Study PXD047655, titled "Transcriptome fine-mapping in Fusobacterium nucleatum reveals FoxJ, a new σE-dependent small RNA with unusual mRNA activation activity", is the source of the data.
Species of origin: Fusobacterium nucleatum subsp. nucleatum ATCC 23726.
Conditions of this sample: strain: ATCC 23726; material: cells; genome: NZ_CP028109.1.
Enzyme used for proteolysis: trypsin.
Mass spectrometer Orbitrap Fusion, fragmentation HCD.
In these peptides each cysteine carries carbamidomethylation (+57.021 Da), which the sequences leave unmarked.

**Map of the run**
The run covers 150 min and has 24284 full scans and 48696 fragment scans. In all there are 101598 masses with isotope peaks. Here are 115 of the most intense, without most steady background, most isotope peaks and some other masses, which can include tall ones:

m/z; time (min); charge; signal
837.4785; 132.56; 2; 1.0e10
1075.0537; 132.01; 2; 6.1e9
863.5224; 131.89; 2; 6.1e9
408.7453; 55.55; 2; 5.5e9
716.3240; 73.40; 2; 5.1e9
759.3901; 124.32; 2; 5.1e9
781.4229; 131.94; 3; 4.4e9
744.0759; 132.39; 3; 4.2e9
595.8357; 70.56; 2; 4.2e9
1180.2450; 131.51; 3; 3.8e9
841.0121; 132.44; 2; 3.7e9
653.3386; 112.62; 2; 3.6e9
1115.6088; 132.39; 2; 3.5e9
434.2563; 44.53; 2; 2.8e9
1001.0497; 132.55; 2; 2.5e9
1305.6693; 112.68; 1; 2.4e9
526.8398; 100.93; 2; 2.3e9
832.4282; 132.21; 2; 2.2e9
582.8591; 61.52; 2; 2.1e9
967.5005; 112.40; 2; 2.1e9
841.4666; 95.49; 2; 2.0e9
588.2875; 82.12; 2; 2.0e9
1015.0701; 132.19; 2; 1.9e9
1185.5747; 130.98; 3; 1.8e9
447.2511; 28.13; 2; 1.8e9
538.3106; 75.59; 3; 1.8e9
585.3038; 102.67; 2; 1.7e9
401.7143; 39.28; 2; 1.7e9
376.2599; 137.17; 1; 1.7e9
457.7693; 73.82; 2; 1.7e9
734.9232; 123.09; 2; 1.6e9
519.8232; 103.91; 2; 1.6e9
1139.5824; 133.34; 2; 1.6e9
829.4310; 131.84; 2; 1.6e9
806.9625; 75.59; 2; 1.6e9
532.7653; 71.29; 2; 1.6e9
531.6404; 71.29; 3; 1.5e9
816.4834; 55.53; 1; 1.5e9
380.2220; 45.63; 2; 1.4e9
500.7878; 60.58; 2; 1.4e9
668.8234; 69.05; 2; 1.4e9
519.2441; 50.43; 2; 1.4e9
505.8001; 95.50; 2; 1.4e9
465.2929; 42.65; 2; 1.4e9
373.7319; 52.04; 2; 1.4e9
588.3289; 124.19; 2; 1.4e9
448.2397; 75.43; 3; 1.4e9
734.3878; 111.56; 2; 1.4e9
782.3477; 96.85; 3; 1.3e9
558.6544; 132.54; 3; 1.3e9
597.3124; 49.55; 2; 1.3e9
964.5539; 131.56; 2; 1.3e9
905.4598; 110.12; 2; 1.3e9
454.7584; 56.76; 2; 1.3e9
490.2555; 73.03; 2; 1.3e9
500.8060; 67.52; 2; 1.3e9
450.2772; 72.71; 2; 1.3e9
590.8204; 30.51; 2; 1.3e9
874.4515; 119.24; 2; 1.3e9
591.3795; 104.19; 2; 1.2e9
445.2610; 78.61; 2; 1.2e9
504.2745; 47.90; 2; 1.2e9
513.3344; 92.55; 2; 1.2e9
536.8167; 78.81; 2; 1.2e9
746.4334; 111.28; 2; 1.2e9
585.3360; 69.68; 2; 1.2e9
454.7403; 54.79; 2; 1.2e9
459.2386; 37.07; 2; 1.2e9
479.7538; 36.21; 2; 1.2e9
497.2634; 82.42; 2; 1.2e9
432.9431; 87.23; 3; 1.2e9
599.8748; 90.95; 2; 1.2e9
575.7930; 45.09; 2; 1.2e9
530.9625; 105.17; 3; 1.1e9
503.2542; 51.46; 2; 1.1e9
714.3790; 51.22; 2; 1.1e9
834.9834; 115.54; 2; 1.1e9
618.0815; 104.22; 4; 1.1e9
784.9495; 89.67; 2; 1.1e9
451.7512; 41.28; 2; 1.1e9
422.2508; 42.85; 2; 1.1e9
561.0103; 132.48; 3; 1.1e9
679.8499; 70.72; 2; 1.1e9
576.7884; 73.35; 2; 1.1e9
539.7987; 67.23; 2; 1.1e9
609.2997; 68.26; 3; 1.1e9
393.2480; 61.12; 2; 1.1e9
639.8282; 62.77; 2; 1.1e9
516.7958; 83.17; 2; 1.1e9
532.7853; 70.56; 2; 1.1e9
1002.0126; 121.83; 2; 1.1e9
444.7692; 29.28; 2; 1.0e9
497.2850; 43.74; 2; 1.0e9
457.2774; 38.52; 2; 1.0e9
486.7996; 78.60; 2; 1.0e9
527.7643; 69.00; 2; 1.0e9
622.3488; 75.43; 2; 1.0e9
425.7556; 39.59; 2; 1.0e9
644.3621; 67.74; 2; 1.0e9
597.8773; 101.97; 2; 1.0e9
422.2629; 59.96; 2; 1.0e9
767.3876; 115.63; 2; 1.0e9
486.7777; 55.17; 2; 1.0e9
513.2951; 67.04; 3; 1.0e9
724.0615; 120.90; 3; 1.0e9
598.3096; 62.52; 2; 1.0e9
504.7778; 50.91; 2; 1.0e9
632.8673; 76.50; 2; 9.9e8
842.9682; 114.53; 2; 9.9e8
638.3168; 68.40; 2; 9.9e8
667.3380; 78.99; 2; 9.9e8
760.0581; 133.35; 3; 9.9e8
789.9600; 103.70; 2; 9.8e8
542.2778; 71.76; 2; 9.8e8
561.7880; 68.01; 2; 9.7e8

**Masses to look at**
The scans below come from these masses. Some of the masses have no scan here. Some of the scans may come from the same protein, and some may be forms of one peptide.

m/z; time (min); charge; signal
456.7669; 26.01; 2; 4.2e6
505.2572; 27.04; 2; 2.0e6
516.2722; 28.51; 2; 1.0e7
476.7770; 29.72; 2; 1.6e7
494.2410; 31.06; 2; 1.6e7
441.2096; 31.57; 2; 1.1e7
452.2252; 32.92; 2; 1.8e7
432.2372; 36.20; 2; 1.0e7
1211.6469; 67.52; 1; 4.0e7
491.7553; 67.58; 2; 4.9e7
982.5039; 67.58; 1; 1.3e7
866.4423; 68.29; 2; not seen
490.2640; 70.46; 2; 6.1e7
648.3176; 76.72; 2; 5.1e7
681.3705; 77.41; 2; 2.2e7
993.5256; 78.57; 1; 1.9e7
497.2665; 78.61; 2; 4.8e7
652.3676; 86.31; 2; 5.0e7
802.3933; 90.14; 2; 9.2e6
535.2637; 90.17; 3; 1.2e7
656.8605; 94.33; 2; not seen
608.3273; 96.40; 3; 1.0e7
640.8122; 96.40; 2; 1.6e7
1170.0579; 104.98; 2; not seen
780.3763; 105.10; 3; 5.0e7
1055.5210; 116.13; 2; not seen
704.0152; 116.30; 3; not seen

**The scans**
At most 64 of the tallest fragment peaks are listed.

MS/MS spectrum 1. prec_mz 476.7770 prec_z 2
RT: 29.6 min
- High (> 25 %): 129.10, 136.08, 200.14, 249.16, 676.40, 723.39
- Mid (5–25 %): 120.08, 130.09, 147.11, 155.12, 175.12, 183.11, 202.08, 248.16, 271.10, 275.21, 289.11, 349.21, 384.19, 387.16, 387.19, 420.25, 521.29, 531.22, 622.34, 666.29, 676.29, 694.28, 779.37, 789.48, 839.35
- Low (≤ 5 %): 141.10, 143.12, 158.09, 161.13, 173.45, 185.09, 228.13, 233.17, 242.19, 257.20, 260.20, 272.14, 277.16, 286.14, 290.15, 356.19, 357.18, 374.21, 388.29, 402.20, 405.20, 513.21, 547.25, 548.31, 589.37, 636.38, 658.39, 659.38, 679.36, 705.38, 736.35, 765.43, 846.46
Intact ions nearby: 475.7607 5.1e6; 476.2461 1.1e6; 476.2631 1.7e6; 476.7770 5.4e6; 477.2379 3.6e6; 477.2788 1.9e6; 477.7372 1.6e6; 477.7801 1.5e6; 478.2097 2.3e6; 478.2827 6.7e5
Peak annotations: y1-H2O = 129.10; y1-NH3 = 130.09; Y immonium = 136.08; y1 = 147.11; SN internal = 202.08; IK internal = 242.19; a2 = 249.16; y2-H2O = 257.20; SNS-H2O internal = 271.10; y2 = 275.21; b2 = 277.16; SNS internal = 289.11; y3 = 388.29; ISNS internal = 402.20; b5-H2O = 547.25; y5 = 589.37; y6-H2O = 658.39; y6-NH3 = 659.38; y6 = 676.40; y7 = 789.48
Peptide call: YISNSIKK
Confidence in the match: 95%

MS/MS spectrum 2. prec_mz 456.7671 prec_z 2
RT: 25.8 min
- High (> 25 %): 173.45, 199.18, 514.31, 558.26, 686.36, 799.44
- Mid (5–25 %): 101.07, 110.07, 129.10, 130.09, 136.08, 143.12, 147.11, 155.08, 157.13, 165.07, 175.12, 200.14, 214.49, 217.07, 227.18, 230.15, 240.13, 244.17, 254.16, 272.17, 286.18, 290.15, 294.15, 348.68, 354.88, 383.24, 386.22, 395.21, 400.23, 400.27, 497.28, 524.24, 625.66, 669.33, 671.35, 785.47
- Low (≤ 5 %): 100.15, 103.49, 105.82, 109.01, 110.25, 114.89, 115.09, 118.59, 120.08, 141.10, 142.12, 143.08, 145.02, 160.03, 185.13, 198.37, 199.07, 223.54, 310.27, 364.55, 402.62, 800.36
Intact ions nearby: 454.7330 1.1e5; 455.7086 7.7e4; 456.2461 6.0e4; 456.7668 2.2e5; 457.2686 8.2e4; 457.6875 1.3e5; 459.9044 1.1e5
Peak annotations: y1-H2O = 129.10; y1-NH3 = 130.09; y1 = 147.11; a2 = 199.18; b2 = 227.18; PR internal = 254.16; y3-NH3 = 383.24; y7(2+) = 400.23; y3 = 400.27; y4-NH3 = 497.28; y4 = 514.31; y6-NH3 = 669.33; y6 = 686.36; y7 = 799.44
Peptide call: IIGDNPRK
Confidence in the match: 80%
Other candidates: other (20%)

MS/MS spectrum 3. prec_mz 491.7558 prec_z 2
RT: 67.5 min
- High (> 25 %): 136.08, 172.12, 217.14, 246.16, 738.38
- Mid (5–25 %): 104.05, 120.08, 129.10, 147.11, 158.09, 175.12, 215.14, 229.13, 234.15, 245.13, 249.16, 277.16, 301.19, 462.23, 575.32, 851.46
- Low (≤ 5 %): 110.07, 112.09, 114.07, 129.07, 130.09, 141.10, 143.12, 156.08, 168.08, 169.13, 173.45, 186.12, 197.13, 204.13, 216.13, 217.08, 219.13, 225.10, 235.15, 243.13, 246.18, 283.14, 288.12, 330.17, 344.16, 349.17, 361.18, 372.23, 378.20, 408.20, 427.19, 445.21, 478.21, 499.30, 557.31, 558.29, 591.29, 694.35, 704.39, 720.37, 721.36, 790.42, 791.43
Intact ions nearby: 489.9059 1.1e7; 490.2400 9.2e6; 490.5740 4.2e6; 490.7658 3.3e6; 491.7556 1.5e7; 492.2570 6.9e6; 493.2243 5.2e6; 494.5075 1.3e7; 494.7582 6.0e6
Peak annotations: M immonium = 104.05; R-NH3 immonium = 112.09; Y immonium = 136.08; y1-NH3 = 158.09; y1 = 175.12; LT-H2O internal = 197.13; LT internal = 215.14; TD internal = 217.08; a2 = 217.14; y2-NH3 = 229.13; b2 = 245.13; y2 = 246.16; IY-CO internal = 249.16; IY internal = 277.16; TDA internal = 288.12; LTD internal = 330.17; y3-NH3 = 344.16; y3 = 361.18; YLT internal = 378.20; b3 = 408.20; y4-NH3 = 445.21; y4 = 462.23; y5-H2O = 557.31; y5-NH3 = 558.29; y5 = 575.32; y6-H2O = 720.37; y6-NH3 = 721.36; y6 = 738.38; y7 = 851.46
Peptide call: MIYLTDAR
Confidence in the match: 99%

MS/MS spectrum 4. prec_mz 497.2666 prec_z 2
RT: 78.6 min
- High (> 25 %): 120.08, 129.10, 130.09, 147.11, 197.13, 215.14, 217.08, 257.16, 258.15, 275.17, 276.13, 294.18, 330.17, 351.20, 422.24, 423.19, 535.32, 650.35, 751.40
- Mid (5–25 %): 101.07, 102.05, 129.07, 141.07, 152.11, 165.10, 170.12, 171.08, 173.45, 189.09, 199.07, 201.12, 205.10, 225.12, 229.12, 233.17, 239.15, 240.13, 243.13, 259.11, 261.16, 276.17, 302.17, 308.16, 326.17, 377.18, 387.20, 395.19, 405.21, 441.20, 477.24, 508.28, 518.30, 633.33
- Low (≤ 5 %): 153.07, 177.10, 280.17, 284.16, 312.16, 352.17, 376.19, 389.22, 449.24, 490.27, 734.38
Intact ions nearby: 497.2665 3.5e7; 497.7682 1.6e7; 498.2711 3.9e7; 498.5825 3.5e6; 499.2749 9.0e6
Peak annotations: Q immonium = 101.07; a1 = 102.05; F immonium = 120.08; y1-H2O = 129.10; y1-NH3 = 130.09; y1 = 147.11; TD-CO internal = 189.09; TD-H2O internal = 199.07; DI-CO internal = 201.12; a2 = 215.14; TD internal = 217.08; b2-H2O = 225.12; DI internal = 229.12; IF-CO internal = 233.17; b2 = 243.13; y2-H2O = 257.16; y2-NH3 = 258.15; IF internal = 261.16; y2 = 275.17; FQ internal = 276.13; LTD-H2O internal = 312.16; b3-H2O = 326.17; LTD internal = 330.17; DIF internal = 376.19; IFQ internal = 389.22; y3-NH3 = 405.21; y3 = 422.24; b4-H2O = 441.20; TDIF internal = 477.24; y4-NH3 = 518.30; y4 = 535.32; y5-NH3 = 633.33; y5 = 650.35; y6-NH3 = 734.38; y6 = 751.40
Peptide call: ELTDIFQK
Confidence in the match: 99%

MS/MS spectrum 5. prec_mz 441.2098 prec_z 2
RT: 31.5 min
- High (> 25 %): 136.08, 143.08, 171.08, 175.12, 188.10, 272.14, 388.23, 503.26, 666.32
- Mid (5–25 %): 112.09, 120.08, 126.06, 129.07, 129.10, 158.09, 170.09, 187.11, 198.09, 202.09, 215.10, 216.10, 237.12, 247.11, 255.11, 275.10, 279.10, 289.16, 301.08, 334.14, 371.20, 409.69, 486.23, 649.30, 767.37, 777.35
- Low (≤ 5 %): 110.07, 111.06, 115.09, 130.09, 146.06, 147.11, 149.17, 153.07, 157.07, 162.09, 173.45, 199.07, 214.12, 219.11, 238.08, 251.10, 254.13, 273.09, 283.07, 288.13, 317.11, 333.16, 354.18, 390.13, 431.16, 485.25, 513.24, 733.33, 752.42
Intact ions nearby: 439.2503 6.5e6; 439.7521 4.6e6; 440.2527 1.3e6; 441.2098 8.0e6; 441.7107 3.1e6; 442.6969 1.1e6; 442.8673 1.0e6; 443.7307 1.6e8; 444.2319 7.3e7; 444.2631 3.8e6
Peak annotations: R-NH3 immonium = 112.09; Y immonium = 136.08; y1-NH3 = 158.09; y1 = 175.12; DV-CO internal = 187.11; a2 = 188.10; b2-H2O = 198.09; b2-NH3 = 199.07; VN internal = 214.12; DV internal = 215.10; b2 = 216.10; YD-CO internal = 251.10; y2-NH3 = 272.14; YD internal = 279.10; y2 = 289.16; y3-NH3 = 371.20; y3 = 388.23; y4-H2O = 485.25; y4-NH3 = 486.23; y4 = 503.26; y5-NH3 = 649.30; y5 = 666.32; y6 = 767.37
Peptide call: NTYDVNR
Confidence in the match: 99%

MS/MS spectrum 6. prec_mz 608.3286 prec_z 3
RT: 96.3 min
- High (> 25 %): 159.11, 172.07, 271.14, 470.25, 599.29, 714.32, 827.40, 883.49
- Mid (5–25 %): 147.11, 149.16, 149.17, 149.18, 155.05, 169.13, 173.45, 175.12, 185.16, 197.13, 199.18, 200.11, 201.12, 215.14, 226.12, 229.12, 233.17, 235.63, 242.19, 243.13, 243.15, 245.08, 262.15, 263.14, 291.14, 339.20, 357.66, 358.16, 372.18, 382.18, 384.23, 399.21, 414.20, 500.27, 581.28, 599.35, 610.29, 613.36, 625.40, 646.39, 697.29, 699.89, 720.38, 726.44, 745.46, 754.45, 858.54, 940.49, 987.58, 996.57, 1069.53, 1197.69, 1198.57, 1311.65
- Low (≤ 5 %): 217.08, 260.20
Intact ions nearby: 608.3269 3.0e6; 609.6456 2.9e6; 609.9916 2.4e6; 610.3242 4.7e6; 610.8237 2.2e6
Peak annotations: b2-NH3 = 155.05; b2 = 172.07; y1 = 175.12; y3(2+) = 200.11; LD-CO internal = 201.12; LE-CO internal = 215.14; DE-CO internal = 217.08; LD internal = 229.12; y4(2+) = 235.63; IK internal = 242.19; LE internal = 243.13; a3 = 243.15; DE internal = 245.08; y2 = 262.15; b3 = 271.14; y5-H2O(2+) = 291.14; y6(2+) = 357.66; LDE internal = 358.16; LEE internal = 372.18; y3-NH3 = 382.18; b4 = 384.23; y3 = 399.21; y7(2+) = 414.20; y4 = 470.25; KLEE internal = 500.27; y5-H2O = 581.28; y5 = 599.29; b6 = 625.40; y6-NH3 = 697.29; y6 = 714.32; y12(2+) = 720.38; b7 = 754.45; y7 = 827.40; b8 = 883.49; y8 = 940.49; b9 = 996.57; y9 = 1069.53; y10 = 1198.57; y11 = 1311.65
Peptide call: GNVIKLEELLDEAHSR
Confidence in the match: 99%

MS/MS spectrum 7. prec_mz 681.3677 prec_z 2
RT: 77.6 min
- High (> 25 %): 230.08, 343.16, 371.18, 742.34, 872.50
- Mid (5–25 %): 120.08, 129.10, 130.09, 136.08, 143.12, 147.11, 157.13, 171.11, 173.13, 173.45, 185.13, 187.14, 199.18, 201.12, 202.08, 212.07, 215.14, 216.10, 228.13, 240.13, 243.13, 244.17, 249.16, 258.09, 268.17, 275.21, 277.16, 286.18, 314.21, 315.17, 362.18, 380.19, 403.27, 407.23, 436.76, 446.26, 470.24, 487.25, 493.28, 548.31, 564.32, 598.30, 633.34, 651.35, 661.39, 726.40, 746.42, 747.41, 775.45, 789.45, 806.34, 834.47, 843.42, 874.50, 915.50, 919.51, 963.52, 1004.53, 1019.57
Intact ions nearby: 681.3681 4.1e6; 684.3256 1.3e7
Peak annotations: F immonium = 120.08; y1-H2O = 129.10; y1-NH3 = 130.09; y1 = 147.11; a2 = 202.08; b2-H2O = 212.07; b2 = 230.08; y2 = 275.21; a3 = 315.17; b3 = 343.16; PCI internal = 371.18; y3 = 403.27; y7(2+) = 436.76; PCIV internal = 470.24; PCIVQ internal = 598.30; PCIVQK internal = 726.40; y6 = 775.45; y7 = 872.50; y8 = 1019.57
Peptide call: DNLFPCIVQKK
Confidence in the match: 99%
Further peaks fit a co-eluting peptide: ELHIASIATTGGTGAISNTVK [z=3] - b2 = 243.13; b3 = 380.19; b4 = 493.28; y5 = 548.31; b5 = 564.32; b6 = 651.35; y6 = 661.39; y8 = 789.45

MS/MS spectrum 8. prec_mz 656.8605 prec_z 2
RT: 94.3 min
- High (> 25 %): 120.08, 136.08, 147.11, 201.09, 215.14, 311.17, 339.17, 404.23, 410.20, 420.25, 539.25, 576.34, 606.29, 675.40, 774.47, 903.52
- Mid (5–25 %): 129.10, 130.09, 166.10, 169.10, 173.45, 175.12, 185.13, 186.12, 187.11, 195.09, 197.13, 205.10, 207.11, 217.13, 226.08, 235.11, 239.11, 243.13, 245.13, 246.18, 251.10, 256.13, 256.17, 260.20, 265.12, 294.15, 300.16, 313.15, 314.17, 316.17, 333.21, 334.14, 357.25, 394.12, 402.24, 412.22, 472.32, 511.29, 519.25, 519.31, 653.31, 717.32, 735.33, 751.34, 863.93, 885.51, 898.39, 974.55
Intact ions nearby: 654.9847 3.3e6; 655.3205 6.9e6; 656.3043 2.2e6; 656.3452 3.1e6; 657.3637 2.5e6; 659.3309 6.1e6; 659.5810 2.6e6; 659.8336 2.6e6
Peak annotations: y1-H2O = 129.10; y1-NH3 = 130.09; y1 = 147.11; VS-H2O internal = 169.10; IA internal = 185.13; VS internal = 187.11; AE internal = 201.09; b2 = 226.08; y2 = 246.18; VVG internal = 256.17; AEV internal = 300.16; a3 = 311.17; IAE internal = 314.17; y3 = 333.21; b3 = 339.17; y4-H2O = 402.24; b4 = 410.20; y4 = 420.25; y5 = 519.31; b5 = 539.25; y6 = 576.34; y7 = 675.40; y8 = 774.47; y9-H2O = 885.51; y9 = 903.52; y10 = 974.55
Peptide call: [Gln->pyro-Glu]-QNIAEVVGVSSVK
Confidence in the match: 99%

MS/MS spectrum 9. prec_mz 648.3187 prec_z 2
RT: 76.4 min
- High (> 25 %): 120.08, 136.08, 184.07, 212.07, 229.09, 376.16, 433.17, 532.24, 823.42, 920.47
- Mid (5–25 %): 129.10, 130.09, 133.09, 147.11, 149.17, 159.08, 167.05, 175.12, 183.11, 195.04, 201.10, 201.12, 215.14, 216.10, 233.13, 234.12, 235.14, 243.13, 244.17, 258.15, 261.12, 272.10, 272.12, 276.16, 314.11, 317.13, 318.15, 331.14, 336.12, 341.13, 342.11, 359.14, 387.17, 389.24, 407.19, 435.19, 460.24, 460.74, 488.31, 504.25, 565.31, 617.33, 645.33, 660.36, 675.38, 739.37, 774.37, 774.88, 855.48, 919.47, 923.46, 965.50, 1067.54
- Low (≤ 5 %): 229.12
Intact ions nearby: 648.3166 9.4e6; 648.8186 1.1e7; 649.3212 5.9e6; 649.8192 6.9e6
Peak annotations: F immonium = 120.08; y1-H2O = 129.10; y1-NH3 = 130.09; Y immonium = 136.08; y1 = 147.11; a2 = 201.10; b2-NH3 = 212.07; IE-CO internal = 215.14; b2 = 229.09; PY-CO internal = 233.13; IE internal = 243.13; y2-H2O = 258.15; PY internal = 261.12; GDV internal = 272.12; y2 = 276.16; PYG internal = 318.15; YGD internal = 336.12; b3-NH3 = 359.14; b3 = 376.16; y3 = 389.24; PYGD internal = 433.17; YGDV internal = 435.19; y8(2+) = 460.74; y4 = 488.31; PYGDV internal = 532.24; PYGDVI internal = 645.33; y6 = 660.36; y7 = 823.42; y8 = 920.47; y9 = 1067.54
Peptide call: NNFPYGDVIEK
Confidence in the match: 99%

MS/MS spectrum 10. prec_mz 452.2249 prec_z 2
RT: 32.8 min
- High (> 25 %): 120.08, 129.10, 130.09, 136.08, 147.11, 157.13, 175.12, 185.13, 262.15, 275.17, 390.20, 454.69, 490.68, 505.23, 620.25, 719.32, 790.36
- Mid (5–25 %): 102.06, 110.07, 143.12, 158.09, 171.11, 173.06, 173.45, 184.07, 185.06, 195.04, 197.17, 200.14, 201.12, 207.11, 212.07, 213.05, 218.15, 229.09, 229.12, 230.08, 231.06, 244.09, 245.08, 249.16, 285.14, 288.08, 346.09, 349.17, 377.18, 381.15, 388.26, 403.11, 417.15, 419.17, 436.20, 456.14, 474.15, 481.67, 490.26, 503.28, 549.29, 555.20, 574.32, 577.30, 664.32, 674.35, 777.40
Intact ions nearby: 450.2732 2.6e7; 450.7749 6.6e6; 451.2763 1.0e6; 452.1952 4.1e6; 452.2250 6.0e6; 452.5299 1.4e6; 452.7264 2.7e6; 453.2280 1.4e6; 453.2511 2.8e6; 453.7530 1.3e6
Peak annotations: y1-H2O = 129.10; y1-NH3 = 130.09; y1 = 147.11; a2 = 157.13; b2 = 185.13; y2-H2O = 200.14; y2-NH3 = 201.12; y2 = 218.15; DGA internal = 244.09; y3 = 275.17; DDG internal = 288.08; DDD internal = 346.09; y4 = 390.20; DDDG internal = 403.11; y5 = 505.23; y6 = 620.25; y7 = 719.32; y8 = 790.36
Peptide call: IAVDDDGAK
Confidence in the match: 50%
Other candidates: LAVDDDGAK (50%)
I/L variants: identical fragment masses.

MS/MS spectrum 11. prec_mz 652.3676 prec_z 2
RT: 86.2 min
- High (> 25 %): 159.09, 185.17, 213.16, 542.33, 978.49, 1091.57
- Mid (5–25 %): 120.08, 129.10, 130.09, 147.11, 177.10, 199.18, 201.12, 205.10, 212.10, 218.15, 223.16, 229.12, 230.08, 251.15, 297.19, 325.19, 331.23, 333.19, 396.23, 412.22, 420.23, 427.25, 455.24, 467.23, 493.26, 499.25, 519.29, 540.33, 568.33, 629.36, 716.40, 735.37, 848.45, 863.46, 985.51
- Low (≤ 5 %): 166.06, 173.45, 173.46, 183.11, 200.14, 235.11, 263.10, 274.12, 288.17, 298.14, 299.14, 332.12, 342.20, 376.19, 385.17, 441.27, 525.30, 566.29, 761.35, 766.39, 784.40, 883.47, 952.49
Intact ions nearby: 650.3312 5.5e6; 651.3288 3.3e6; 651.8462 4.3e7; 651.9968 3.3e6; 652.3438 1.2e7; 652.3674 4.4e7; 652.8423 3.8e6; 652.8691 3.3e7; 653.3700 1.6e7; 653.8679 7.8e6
Peak annotations: F immonium = 120.08; y1-H2O = 129.10; y1-NH3 = 130.09; y1 = 147.11; a2 = 185.17; y2-H2O = 200.14; y2-NH3 = 201.12; PN internal = 212.10; b2 = 213.16; y2 = 218.15; ID internal = 229.12; FS internal = 235.11; DF internal = 263.10; SPN internal = 299.14; PNI internal = 325.19; y3 = 331.23; IID internal = 342.20; IDF internal = 376.19; PNIA internal = 396.23; SPNI internal = 412.22; b4 = 441.27; y5-NH3 = 525.30; y5 = 542.33; y6 = 629.36; y7 = 716.40; y8 = 863.46; y9 = 978.49; y10 = 1091.57
Peptide call: VIIDFSSPNIAK
Confidence in the match: 99%
Further peaks fit a co-eluting peptide: GFIHISEVSWK [z=2] - b2 = 205.10; y2 = 333.19; y3 = 420.23; b4 = 455.24; y4 = 519.29; b5 = 568.33; y6 = 735.37; b7 = 784.40; y7 = 848.45; b8 = 883.47; y8 = 985.51

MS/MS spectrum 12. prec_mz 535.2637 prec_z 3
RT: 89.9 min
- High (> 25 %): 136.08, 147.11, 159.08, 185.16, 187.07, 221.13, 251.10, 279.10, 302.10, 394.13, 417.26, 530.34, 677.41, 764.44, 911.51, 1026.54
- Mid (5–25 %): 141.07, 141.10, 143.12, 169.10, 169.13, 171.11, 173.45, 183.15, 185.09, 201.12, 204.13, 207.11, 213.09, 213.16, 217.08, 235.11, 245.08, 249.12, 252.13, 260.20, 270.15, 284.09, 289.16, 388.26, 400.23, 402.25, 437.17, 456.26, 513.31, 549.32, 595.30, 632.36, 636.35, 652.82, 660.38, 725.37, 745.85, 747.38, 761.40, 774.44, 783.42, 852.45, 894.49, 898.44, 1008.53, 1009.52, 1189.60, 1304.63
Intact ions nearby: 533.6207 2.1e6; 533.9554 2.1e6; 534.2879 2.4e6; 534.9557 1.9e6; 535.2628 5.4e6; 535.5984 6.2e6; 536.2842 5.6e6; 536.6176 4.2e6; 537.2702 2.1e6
Peak annotations: Y immonium = 136.08; a2 = 143.12; y1 = 147.11; GE-CO internal = 159.08; b2 = 171.11; GE internal = 187.07; FS-CO internal = 207.11; ED-CO internal = 217.08; FS internal = 235.11; ED internal = 245.08; DY-CO internal = 251.10; DY internal = 279.10; GED-H2O internal = 284.09; GED internal = 302.10; DYD internal = 394.13; y3-NH3 = 400.23; y3 = 417.26; y7(2+) = 456.26; y4 = 530.34; y9(2+) = 595.30; y10(2+) = 652.82; y5-NH3 = 660.38; y5 = 677.41; y12(2+) = 745.85; y6 = 764.44; y7-NH3 = 894.49; y7 = 911.51; y8-H2O = 1008.53; y8-NH3 = 1009.52; y8 = 1026.54; y9 = 1189.60; y10 = 1304.63
Peptide call: IGEDYDFSFLNRK
Confidence in the match: 99%

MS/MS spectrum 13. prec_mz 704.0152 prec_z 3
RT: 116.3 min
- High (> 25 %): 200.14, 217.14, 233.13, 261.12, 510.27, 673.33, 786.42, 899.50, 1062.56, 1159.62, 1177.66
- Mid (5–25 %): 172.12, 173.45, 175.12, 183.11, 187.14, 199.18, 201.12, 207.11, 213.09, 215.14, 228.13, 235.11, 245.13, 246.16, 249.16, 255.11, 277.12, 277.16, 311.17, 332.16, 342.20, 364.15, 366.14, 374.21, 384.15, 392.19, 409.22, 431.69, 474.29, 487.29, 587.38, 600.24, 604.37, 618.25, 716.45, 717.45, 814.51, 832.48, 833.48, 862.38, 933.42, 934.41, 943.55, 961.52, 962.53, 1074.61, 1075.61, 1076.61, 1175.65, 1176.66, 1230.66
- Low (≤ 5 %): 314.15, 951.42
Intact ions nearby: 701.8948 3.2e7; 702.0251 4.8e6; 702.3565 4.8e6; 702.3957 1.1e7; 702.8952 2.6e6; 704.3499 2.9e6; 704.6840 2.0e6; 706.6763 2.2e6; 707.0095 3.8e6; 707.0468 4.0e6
Peak annotations: y1 = 175.12; LS-H2O internal = 183.11; LS internal = 201.12; SF-CO internal = 207.11; a2 = 217.14; PY-CO internal = 233.13; SF internal = 235.11; b2 = 245.13; y2 = 246.16; YL-CO internal = 249.16; PY internal = 261.12; FE internal = 277.12; YL internal = 277.16; b3-H2O = 314.15; b3 = 332.16; SFE internal = 364.15; PYL internal = 374.21; y3-NH3 = 392.19; y3 = 409.22; PYLL internal = 487.29; y4 = 510.27; y5 = 673.33; y6 = 786.42; b8-H2O = 862.38; y7 = 899.50; b9-H2O = 933.42; b9-NH3 = 934.41; b9 = 951.42; y8 = 1062.56; y9 = 1159.62; y10 = 1230.66
Peptide call: MLSFEGNTAPYLLYTYAR
Confidence in the match: 99%
Further peaks fit a co-eluting peptide: ETSFENIIDLVK [z=2] - y4 = 474.29; y5 = 587.38; y7 = 814.51; y8 = 943.55

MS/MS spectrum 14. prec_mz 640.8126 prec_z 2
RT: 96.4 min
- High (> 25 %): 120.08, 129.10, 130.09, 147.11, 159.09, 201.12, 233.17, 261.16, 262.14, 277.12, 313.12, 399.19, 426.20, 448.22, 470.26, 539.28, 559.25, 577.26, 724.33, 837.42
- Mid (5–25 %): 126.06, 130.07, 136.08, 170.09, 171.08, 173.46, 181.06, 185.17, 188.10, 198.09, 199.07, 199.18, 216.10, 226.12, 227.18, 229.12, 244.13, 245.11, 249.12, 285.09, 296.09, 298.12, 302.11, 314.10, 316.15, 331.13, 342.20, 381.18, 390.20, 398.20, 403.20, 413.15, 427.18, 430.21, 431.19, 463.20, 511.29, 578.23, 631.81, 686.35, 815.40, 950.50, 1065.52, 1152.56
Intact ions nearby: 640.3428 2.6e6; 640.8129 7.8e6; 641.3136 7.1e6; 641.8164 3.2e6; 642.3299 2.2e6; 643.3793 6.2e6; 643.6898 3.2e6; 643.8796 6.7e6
Peak annotations: F immonium = 120.08; y1-H2O = 129.10; y1-NH3 = 130.09; y1 = 147.11; W immonium = 159.09; a2 = 188.10; b2-H2O = 198.09; b2-NH3 = 199.07; II-CO internal = 199.18; DI-CO internal = 201.12; b2 = 216.10; II internal = 227.18; DI internal = 229.12; IF-CO internal = 233.17; y2-H2O = 244.13; y2-NH3 = 245.11; FE-CO internal = 249.12; IF internal = 261.16; y2 = 262.14; FE internal = 277.12; WD internal = 302.11; b3-H2O = 313.12; b3-NH3 = 314.10; SDI internal = 316.15; b3 = 331.13; DII internal = 342.20; IFE internal = 390.20; b4-H2O = 426.20; b4-NH3 = 427.18; y3-H2O = 430.21; y3-NH3 = 431.19; y3 = 448.22; FEW internal = 463.20; b5-H2O = 539.28; y4-H2O = 559.25; y4 = 577.26; FEWD internal = 578.23; precursor-H2O(2+) = 631.81; b6-H2O = 686.35; y5 = 724.33; b7-H2O = 815.40; y6 = 837.42; y7 = 950.50; y8 = 1065.52; y9 = 1152.56
Peptide call: QSDIIFEWDK
Confidence in the match: 99%

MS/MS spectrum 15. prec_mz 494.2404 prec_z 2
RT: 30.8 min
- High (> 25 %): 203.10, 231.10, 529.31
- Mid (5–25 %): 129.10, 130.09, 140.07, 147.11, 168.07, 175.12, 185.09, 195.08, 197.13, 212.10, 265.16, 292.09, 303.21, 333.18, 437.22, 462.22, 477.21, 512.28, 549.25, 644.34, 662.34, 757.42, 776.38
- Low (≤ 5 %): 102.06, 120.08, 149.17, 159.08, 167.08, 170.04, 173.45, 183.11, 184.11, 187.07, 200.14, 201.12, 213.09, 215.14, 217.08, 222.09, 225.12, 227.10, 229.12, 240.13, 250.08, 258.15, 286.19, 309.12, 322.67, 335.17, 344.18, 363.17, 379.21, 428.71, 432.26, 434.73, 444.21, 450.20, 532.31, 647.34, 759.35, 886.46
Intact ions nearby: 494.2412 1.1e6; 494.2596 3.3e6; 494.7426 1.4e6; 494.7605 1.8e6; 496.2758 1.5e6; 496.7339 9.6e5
Peak annotations: E immonium = 102.06; y1-H2O = 129.10; y1-NH3 = 130.09; y1 = 147.11; a2 = 184.11; b2-NH3 = 195.08; b2 = 212.10; y2-H2O = 258.15; b3-NH3 = 309.12; y3 = 333.18; y8-NH3(2+) = 428.71; y8(2+) = 437.22; y4-H2O = 444.21; y4 = 462.22; y5 = 549.25; y6 = 662.34; y7-NH3 = 759.35; y7 = 776.38
Peptide call: NPNLSEGEK
Confidence in the match: 99%
Further peaks fit a co-eluting peptide: TELDPEKR [z=2] - y1 = 175.12; b2 = 231.10; y2 = 303.21; b3 = 344.18; y3 = 432.26; y4 = 529.31; y5 = 644.34; y6 = 757.42; y7 = 886.46

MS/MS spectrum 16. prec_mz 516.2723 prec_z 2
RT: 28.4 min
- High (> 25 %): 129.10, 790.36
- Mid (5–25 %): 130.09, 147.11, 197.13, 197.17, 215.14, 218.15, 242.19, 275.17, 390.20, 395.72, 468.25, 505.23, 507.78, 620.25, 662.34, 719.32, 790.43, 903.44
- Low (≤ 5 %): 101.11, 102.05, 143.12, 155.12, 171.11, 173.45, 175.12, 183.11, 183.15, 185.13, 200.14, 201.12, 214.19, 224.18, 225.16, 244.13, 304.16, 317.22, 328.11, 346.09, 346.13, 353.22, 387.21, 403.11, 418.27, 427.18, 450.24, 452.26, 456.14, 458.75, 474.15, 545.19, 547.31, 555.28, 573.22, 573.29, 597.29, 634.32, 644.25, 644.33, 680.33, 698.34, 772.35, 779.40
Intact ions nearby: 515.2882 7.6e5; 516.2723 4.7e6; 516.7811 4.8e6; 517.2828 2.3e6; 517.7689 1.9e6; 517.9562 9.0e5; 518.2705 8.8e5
Peak annotations: a1 = 101.11; y1-H2O = 129.10; y1-NH3 = 130.09; AV-CO internal = 143.12; y1 = 147.11; AV internal = 171.11; IA internal = 185.13; y2-H2O = 200.14; y2-NH3 = 201.12; a2 = 214.19; y2 = 218.15; b2-H2O = 224.18; b2-NH3 = 225.16; b2 = 242.19; y3 = 275.17; DDD internal = 346.09; y4 = 390.20; DDDG internal = 403.11; y5 = 505.23; y6 = 620.25; y7 = 719.32; y8-H2O = 772.35; y8 = 790.36; y9 = 903.44
Peptide call: KIAVDDDGAK
Confidence in the match: 50%
Other candidates: KLAVDDDGAK (50%)
I/L variants: identical fragment masses.
Further peaks fit a co-eluting peptide: ELKDETVAK [z=2] - y3 = 317.22; y4 = 418.27; y5 = 547.31; y6 = 662.34; y7 = 790.43

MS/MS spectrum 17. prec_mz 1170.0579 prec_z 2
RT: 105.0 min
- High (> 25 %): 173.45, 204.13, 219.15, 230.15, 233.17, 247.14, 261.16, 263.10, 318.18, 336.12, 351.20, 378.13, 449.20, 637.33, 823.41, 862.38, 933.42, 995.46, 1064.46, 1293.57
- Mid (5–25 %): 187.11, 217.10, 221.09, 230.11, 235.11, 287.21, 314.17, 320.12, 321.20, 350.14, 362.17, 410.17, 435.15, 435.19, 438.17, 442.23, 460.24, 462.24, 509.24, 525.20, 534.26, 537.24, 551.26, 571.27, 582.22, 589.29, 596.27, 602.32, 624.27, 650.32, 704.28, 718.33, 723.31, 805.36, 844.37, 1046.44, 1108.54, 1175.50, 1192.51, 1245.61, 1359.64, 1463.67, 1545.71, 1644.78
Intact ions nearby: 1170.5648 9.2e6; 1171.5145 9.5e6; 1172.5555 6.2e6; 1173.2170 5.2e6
Peak annotations: y2-NH3 = 187.11; y2 = 204.13; a2 = 233.17; b2 = 261.16; DVV internal = 314.17; b3 = 318.18; GYD internal = 336.12; y3 = 351.20; GYDV internal = 435.19; ADNH internal = 438.17; LGYD internal = 449.20; y4-NH3 = 462.24; b5 = 596.27; y6 = 637.33; y7 = 823.41; y9 = 995.46; y10 = 1108.54; y11 = 1245.61; y12 = 1359.64; y14 = 1545.71; y15 = 1644.78
Peptide call: FLGYDVVADNHIGDWGTQFGK
Confidence in the match: 99%

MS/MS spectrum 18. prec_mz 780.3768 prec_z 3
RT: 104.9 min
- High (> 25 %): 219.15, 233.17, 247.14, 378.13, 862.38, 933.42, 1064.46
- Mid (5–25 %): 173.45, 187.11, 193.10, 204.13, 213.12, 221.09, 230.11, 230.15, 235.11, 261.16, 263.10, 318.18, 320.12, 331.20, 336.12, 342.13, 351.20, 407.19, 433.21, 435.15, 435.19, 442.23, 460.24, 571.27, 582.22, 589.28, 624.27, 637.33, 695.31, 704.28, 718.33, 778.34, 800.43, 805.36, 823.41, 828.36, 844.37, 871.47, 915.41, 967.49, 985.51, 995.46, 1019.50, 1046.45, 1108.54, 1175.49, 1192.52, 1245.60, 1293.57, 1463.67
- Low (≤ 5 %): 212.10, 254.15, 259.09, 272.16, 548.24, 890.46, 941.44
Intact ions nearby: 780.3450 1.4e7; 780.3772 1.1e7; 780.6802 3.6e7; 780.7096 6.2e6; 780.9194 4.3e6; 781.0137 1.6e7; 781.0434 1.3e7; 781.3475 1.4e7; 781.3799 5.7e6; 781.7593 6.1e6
Same neutral mass as scan 17, at another charge and at about the same time. Shared peaks include that scan's b3, y2, y3, y6, y7, y9, y10 and y11.
Peak annotations: y2-NH3 = 187.11; y2 = 204.13; a2 = 233.17; b2 = 261.16; b3 = 318.18; GYD internal = 336.12; y3 = 351.20; GYDV internal = 435.19; y6 = 637.33; y7 = 823.41; y9 = 995.46; y10 = 1108.54; y11 = 1245.60
Peptide call: FLGYDVVADNHIGDWGTQFGK
Confidence in the match: 90%

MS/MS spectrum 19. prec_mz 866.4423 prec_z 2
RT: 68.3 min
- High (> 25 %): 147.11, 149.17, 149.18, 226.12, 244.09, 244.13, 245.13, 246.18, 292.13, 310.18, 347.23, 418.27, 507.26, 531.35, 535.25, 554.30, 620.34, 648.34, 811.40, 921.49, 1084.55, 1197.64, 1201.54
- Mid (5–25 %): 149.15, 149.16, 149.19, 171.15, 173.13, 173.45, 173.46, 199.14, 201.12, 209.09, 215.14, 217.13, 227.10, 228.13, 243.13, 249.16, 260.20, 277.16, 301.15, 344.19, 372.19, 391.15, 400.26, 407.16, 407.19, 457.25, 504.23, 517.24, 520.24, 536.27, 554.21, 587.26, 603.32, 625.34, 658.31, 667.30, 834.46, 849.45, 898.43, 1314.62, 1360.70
Peak annotations: y1 = 147.11; TV-CO internal = 173.13; TV internal = 201.12; b2-H2O = 226.12; b2-NH3 = 227.10; DGA internal = 244.09; b2 = 244.13; y2 = 246.18; YL-CO internal = 249.16; YL internal = 277.16; GAY internal = 292.13; b3 = 301.15; a4 = 344.19; y3 = 347.23; b4 = 372.19; STSD internal = 391.15; y4-H2O = 400.26; DGAY internal = 407.16; y4 = 418.27; a5 = 507.26; b5-H2O = 517.24; y5 = 531.35; b5 = 535.25; a6 = 620.34; b6 = 648.34; b7 = 811.40; y8 = 834.46; b8 = 898.43; y9 = 921.49; y10 = 1084.55; y11 = 1197.64; b11 = 1201.54; b12 = 1314.62; y12 = 1360.70
Peptide call: KDGAYLYSTSDIATVK
Confidence in the match: 99%

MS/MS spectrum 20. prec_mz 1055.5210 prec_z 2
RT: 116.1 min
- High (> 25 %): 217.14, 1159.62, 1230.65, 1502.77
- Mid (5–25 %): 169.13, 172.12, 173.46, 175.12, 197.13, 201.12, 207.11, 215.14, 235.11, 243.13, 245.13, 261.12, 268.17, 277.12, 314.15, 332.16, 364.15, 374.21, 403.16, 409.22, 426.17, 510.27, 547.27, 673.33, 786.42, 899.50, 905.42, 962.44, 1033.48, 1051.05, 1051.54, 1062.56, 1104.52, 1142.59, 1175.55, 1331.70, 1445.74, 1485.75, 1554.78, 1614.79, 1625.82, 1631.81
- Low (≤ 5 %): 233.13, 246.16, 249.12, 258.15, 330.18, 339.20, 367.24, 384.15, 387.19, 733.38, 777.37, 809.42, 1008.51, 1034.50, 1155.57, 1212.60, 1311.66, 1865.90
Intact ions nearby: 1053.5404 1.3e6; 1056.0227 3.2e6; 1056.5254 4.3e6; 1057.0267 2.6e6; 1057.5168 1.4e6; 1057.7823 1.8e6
The same neutral mass as scan 13, in a different charge state and at about the same time. Shared peaks include scan 13's y3, y4, y5, y6, y7, y8, y9 and y10.
Peak annotations: y1 = 175.12; LS internal = 201.12; SF-CO internal = 207.11; a2 = 217.14; PY-CO internal = 233.13; SF internal = 235.11; b2 = 245.13; y2 = 246.16; FE-CO internal = 249.12; PY internal = 261.12; FE internal = 277.12; b3-H2O = 314.15; b3 = 332.16; SFE internal = 364.15; PYL internal = 374.21; y3 = 409.22; y4 = 510.27; y5 = 673.33; y6 = 786.42; y7 = 899.50; y8 = 1062.56; y9-NH3 = 1142.59; y9 = 1159.62; y10 = 1230.65; y11 = 1331.70; y12 = 1445.74; y13-NH3 = 1485.75; y13 = 1502.77; y14-NH3 = 1614.79; y14 = 1631.81; y16 = 1865.90
Peptide call: MLSFEGNTAPYLLYTYAR
Confidence in the match: 99%

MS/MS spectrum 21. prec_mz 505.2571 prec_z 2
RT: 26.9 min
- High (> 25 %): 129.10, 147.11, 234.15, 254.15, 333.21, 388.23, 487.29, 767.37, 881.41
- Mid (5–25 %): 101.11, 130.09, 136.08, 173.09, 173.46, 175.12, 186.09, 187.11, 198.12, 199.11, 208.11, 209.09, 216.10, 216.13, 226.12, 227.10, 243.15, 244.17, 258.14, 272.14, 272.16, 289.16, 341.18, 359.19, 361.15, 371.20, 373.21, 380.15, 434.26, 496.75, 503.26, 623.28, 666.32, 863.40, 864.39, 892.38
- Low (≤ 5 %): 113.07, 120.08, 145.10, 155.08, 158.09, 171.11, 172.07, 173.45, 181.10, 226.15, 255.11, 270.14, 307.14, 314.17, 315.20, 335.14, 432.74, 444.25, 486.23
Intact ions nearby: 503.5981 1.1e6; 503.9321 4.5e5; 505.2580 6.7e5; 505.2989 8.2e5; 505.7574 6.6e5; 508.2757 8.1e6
Against scan 5, the neutral mass is about 128.09 Da heavier. Recurring here: scan 5's y1, y2, y3, y4, y5 and y6.
Peak annotations: a1 = 101.11; Y immonium = 136.08; y1-NH3 = 158.09; y1 = 175.12; b2-NH3 = 226.12; b2 = 243.15; y2-NH3 = 272.14; y2 = 289.16; y3-NH3 = 371.20; TYD internal = 380.15; y3 = 388.23; y4-NH3 = 486.23; precursor-NH3(2+) = 496.75; y4 = 503.26; y5 = 666.32; y6 = 767.37; y7-H2O = 863.40; y7-NH3 = 864.39; y7 = 881.41
Peptide call: KNTYDVNR
Confidence in the match: 99%

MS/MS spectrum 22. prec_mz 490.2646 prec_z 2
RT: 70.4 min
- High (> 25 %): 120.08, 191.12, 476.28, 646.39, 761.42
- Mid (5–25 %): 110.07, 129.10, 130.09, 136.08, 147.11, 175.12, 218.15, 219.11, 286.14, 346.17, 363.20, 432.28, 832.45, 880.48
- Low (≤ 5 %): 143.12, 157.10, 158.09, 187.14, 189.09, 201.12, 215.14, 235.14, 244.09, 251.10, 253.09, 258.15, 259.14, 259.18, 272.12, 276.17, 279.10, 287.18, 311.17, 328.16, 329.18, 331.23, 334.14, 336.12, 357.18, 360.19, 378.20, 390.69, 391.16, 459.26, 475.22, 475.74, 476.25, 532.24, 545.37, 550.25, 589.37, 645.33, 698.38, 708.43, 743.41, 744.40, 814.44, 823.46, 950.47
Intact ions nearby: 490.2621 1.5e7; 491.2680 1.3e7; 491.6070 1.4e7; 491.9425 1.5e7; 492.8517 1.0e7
Peak annotations: F immonium = 120.08; y1-NH3 = 158.09; y1 = 175.12; ST internal = 189.09; a2 = 191.12; LS internal = 201.12; b2 = 219.11; ADG internal = 244.09; y2-NH3 = 259.14; y2 = 276.17; DGI internal = 286.14; b3 = 334.14; y3-NH3 = 346.17; ADGI internal = 357.18; y3 = 363.20; b4 = 391.16; y4-NH3 = 459.26; y4 = 476.28; y5 = 589.37; y6 = 646.39; y7-H2O = 743.41; y7-NH3 = 744.40; y7 = 761.42; y8-H2O = 814.44; y8 = 832.45
Peptide call: FADGILSTR
Confidence in the match: 99%

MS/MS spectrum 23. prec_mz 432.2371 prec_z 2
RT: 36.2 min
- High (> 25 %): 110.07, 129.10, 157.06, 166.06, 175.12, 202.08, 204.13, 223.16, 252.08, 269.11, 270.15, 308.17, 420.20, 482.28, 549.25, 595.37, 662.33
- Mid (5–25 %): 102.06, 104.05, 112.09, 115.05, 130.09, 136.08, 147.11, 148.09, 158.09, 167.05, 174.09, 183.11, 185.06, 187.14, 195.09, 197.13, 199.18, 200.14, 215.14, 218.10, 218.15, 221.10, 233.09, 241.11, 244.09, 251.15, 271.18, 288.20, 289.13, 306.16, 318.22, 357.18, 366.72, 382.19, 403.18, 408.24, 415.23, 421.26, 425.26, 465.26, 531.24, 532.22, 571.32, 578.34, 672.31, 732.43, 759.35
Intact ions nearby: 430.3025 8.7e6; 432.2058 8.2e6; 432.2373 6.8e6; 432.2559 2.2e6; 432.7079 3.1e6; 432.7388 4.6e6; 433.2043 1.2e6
Peak annotations: M immonium = 104.05; H immonium = 110.07; R-NH3 immonium = 112.09; y1-NH3 = 158.09; y1 = 175.12; a2 = 241.11; b2 = 269.11; y2-NH3 = 271.18; y2 = 288.20; HIG internal = 308.17; y6(2+) = 366.72; b3 = 382.19; y3-NH3 = 408.24; IGHL internal = 421.26; y3 = 425.26; y4-NH3 = 465.26; y4 = 482.28; y5-NH3 = 578.34; y5 = 595.37; y6 = 732.43
Peptide call: MHIGHLR
Confidence in the match: 99%

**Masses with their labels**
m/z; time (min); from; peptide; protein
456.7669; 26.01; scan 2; IIGDNPRK (uncertain); argS, if the peptide is right
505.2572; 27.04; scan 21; KNTYDVNR; argS
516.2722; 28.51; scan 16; KIAVDDDGAK (I or L uncertain); argS
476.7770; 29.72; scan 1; YISNSIKK; argS
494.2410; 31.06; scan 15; NPNLSEGEK; argS
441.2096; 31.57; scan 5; NTYDVNR; argS
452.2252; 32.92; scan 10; IAVDDDGAK (I or L uncertain); argS
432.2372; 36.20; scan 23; MHIGHLR; argS
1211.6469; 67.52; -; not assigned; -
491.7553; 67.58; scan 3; MIYLTDAR; argS
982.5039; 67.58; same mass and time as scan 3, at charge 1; MIYLTDAR; argS
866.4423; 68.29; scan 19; KDGAYLYSTSDIATVK; argS
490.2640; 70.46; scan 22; FADGILSTR; argS
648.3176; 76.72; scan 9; NNFPYGDVIEK; argS
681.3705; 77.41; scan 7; DNLFPCIVQKK; argS
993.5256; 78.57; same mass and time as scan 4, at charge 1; ELTDIFQK; argS
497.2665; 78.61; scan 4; ELTDIFQK; argS
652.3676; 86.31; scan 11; VIIDFSSPNIAK; argS
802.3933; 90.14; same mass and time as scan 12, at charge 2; IGEDYDFSFLNRK; argS
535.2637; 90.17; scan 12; IGEDYDFSFLNRK; argS
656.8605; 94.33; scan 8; [Gln->pyro-Glu]-QNIAEVVGVSSVK; argS
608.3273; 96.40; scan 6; GNVIKLEELLDEAHSR; argS
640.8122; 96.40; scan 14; QSDIIFEWDK; argS
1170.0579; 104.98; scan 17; FLGYDVVADNHIGDWGTQFGK; argS
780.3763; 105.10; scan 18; FLGYDVVADNHIGDWGTQFGK; argS
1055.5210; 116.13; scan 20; MLSFEGNTAPYLLYTYAR; argS
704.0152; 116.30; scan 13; MLSFEGNTAPYLLYTYAR; argS

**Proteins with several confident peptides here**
- Scans 1, 3, 4, 5, 6, 7, 8, 9, 10, 11, 12, 13, 14, 15, 16, 17, 18, 19, 20, 21, 22 and 23: 20 peptides of Arginine--tRNA ligase (argS, Q8RG14). These scans cover residues 7-14, 66-76, 93-113, 116-127, 129-135, 149-169, 276-285, 293-318, 321-336, 367-375, 377-392, 401-422 and 431-458 of its 569 residues. Scan 2 may belong here too.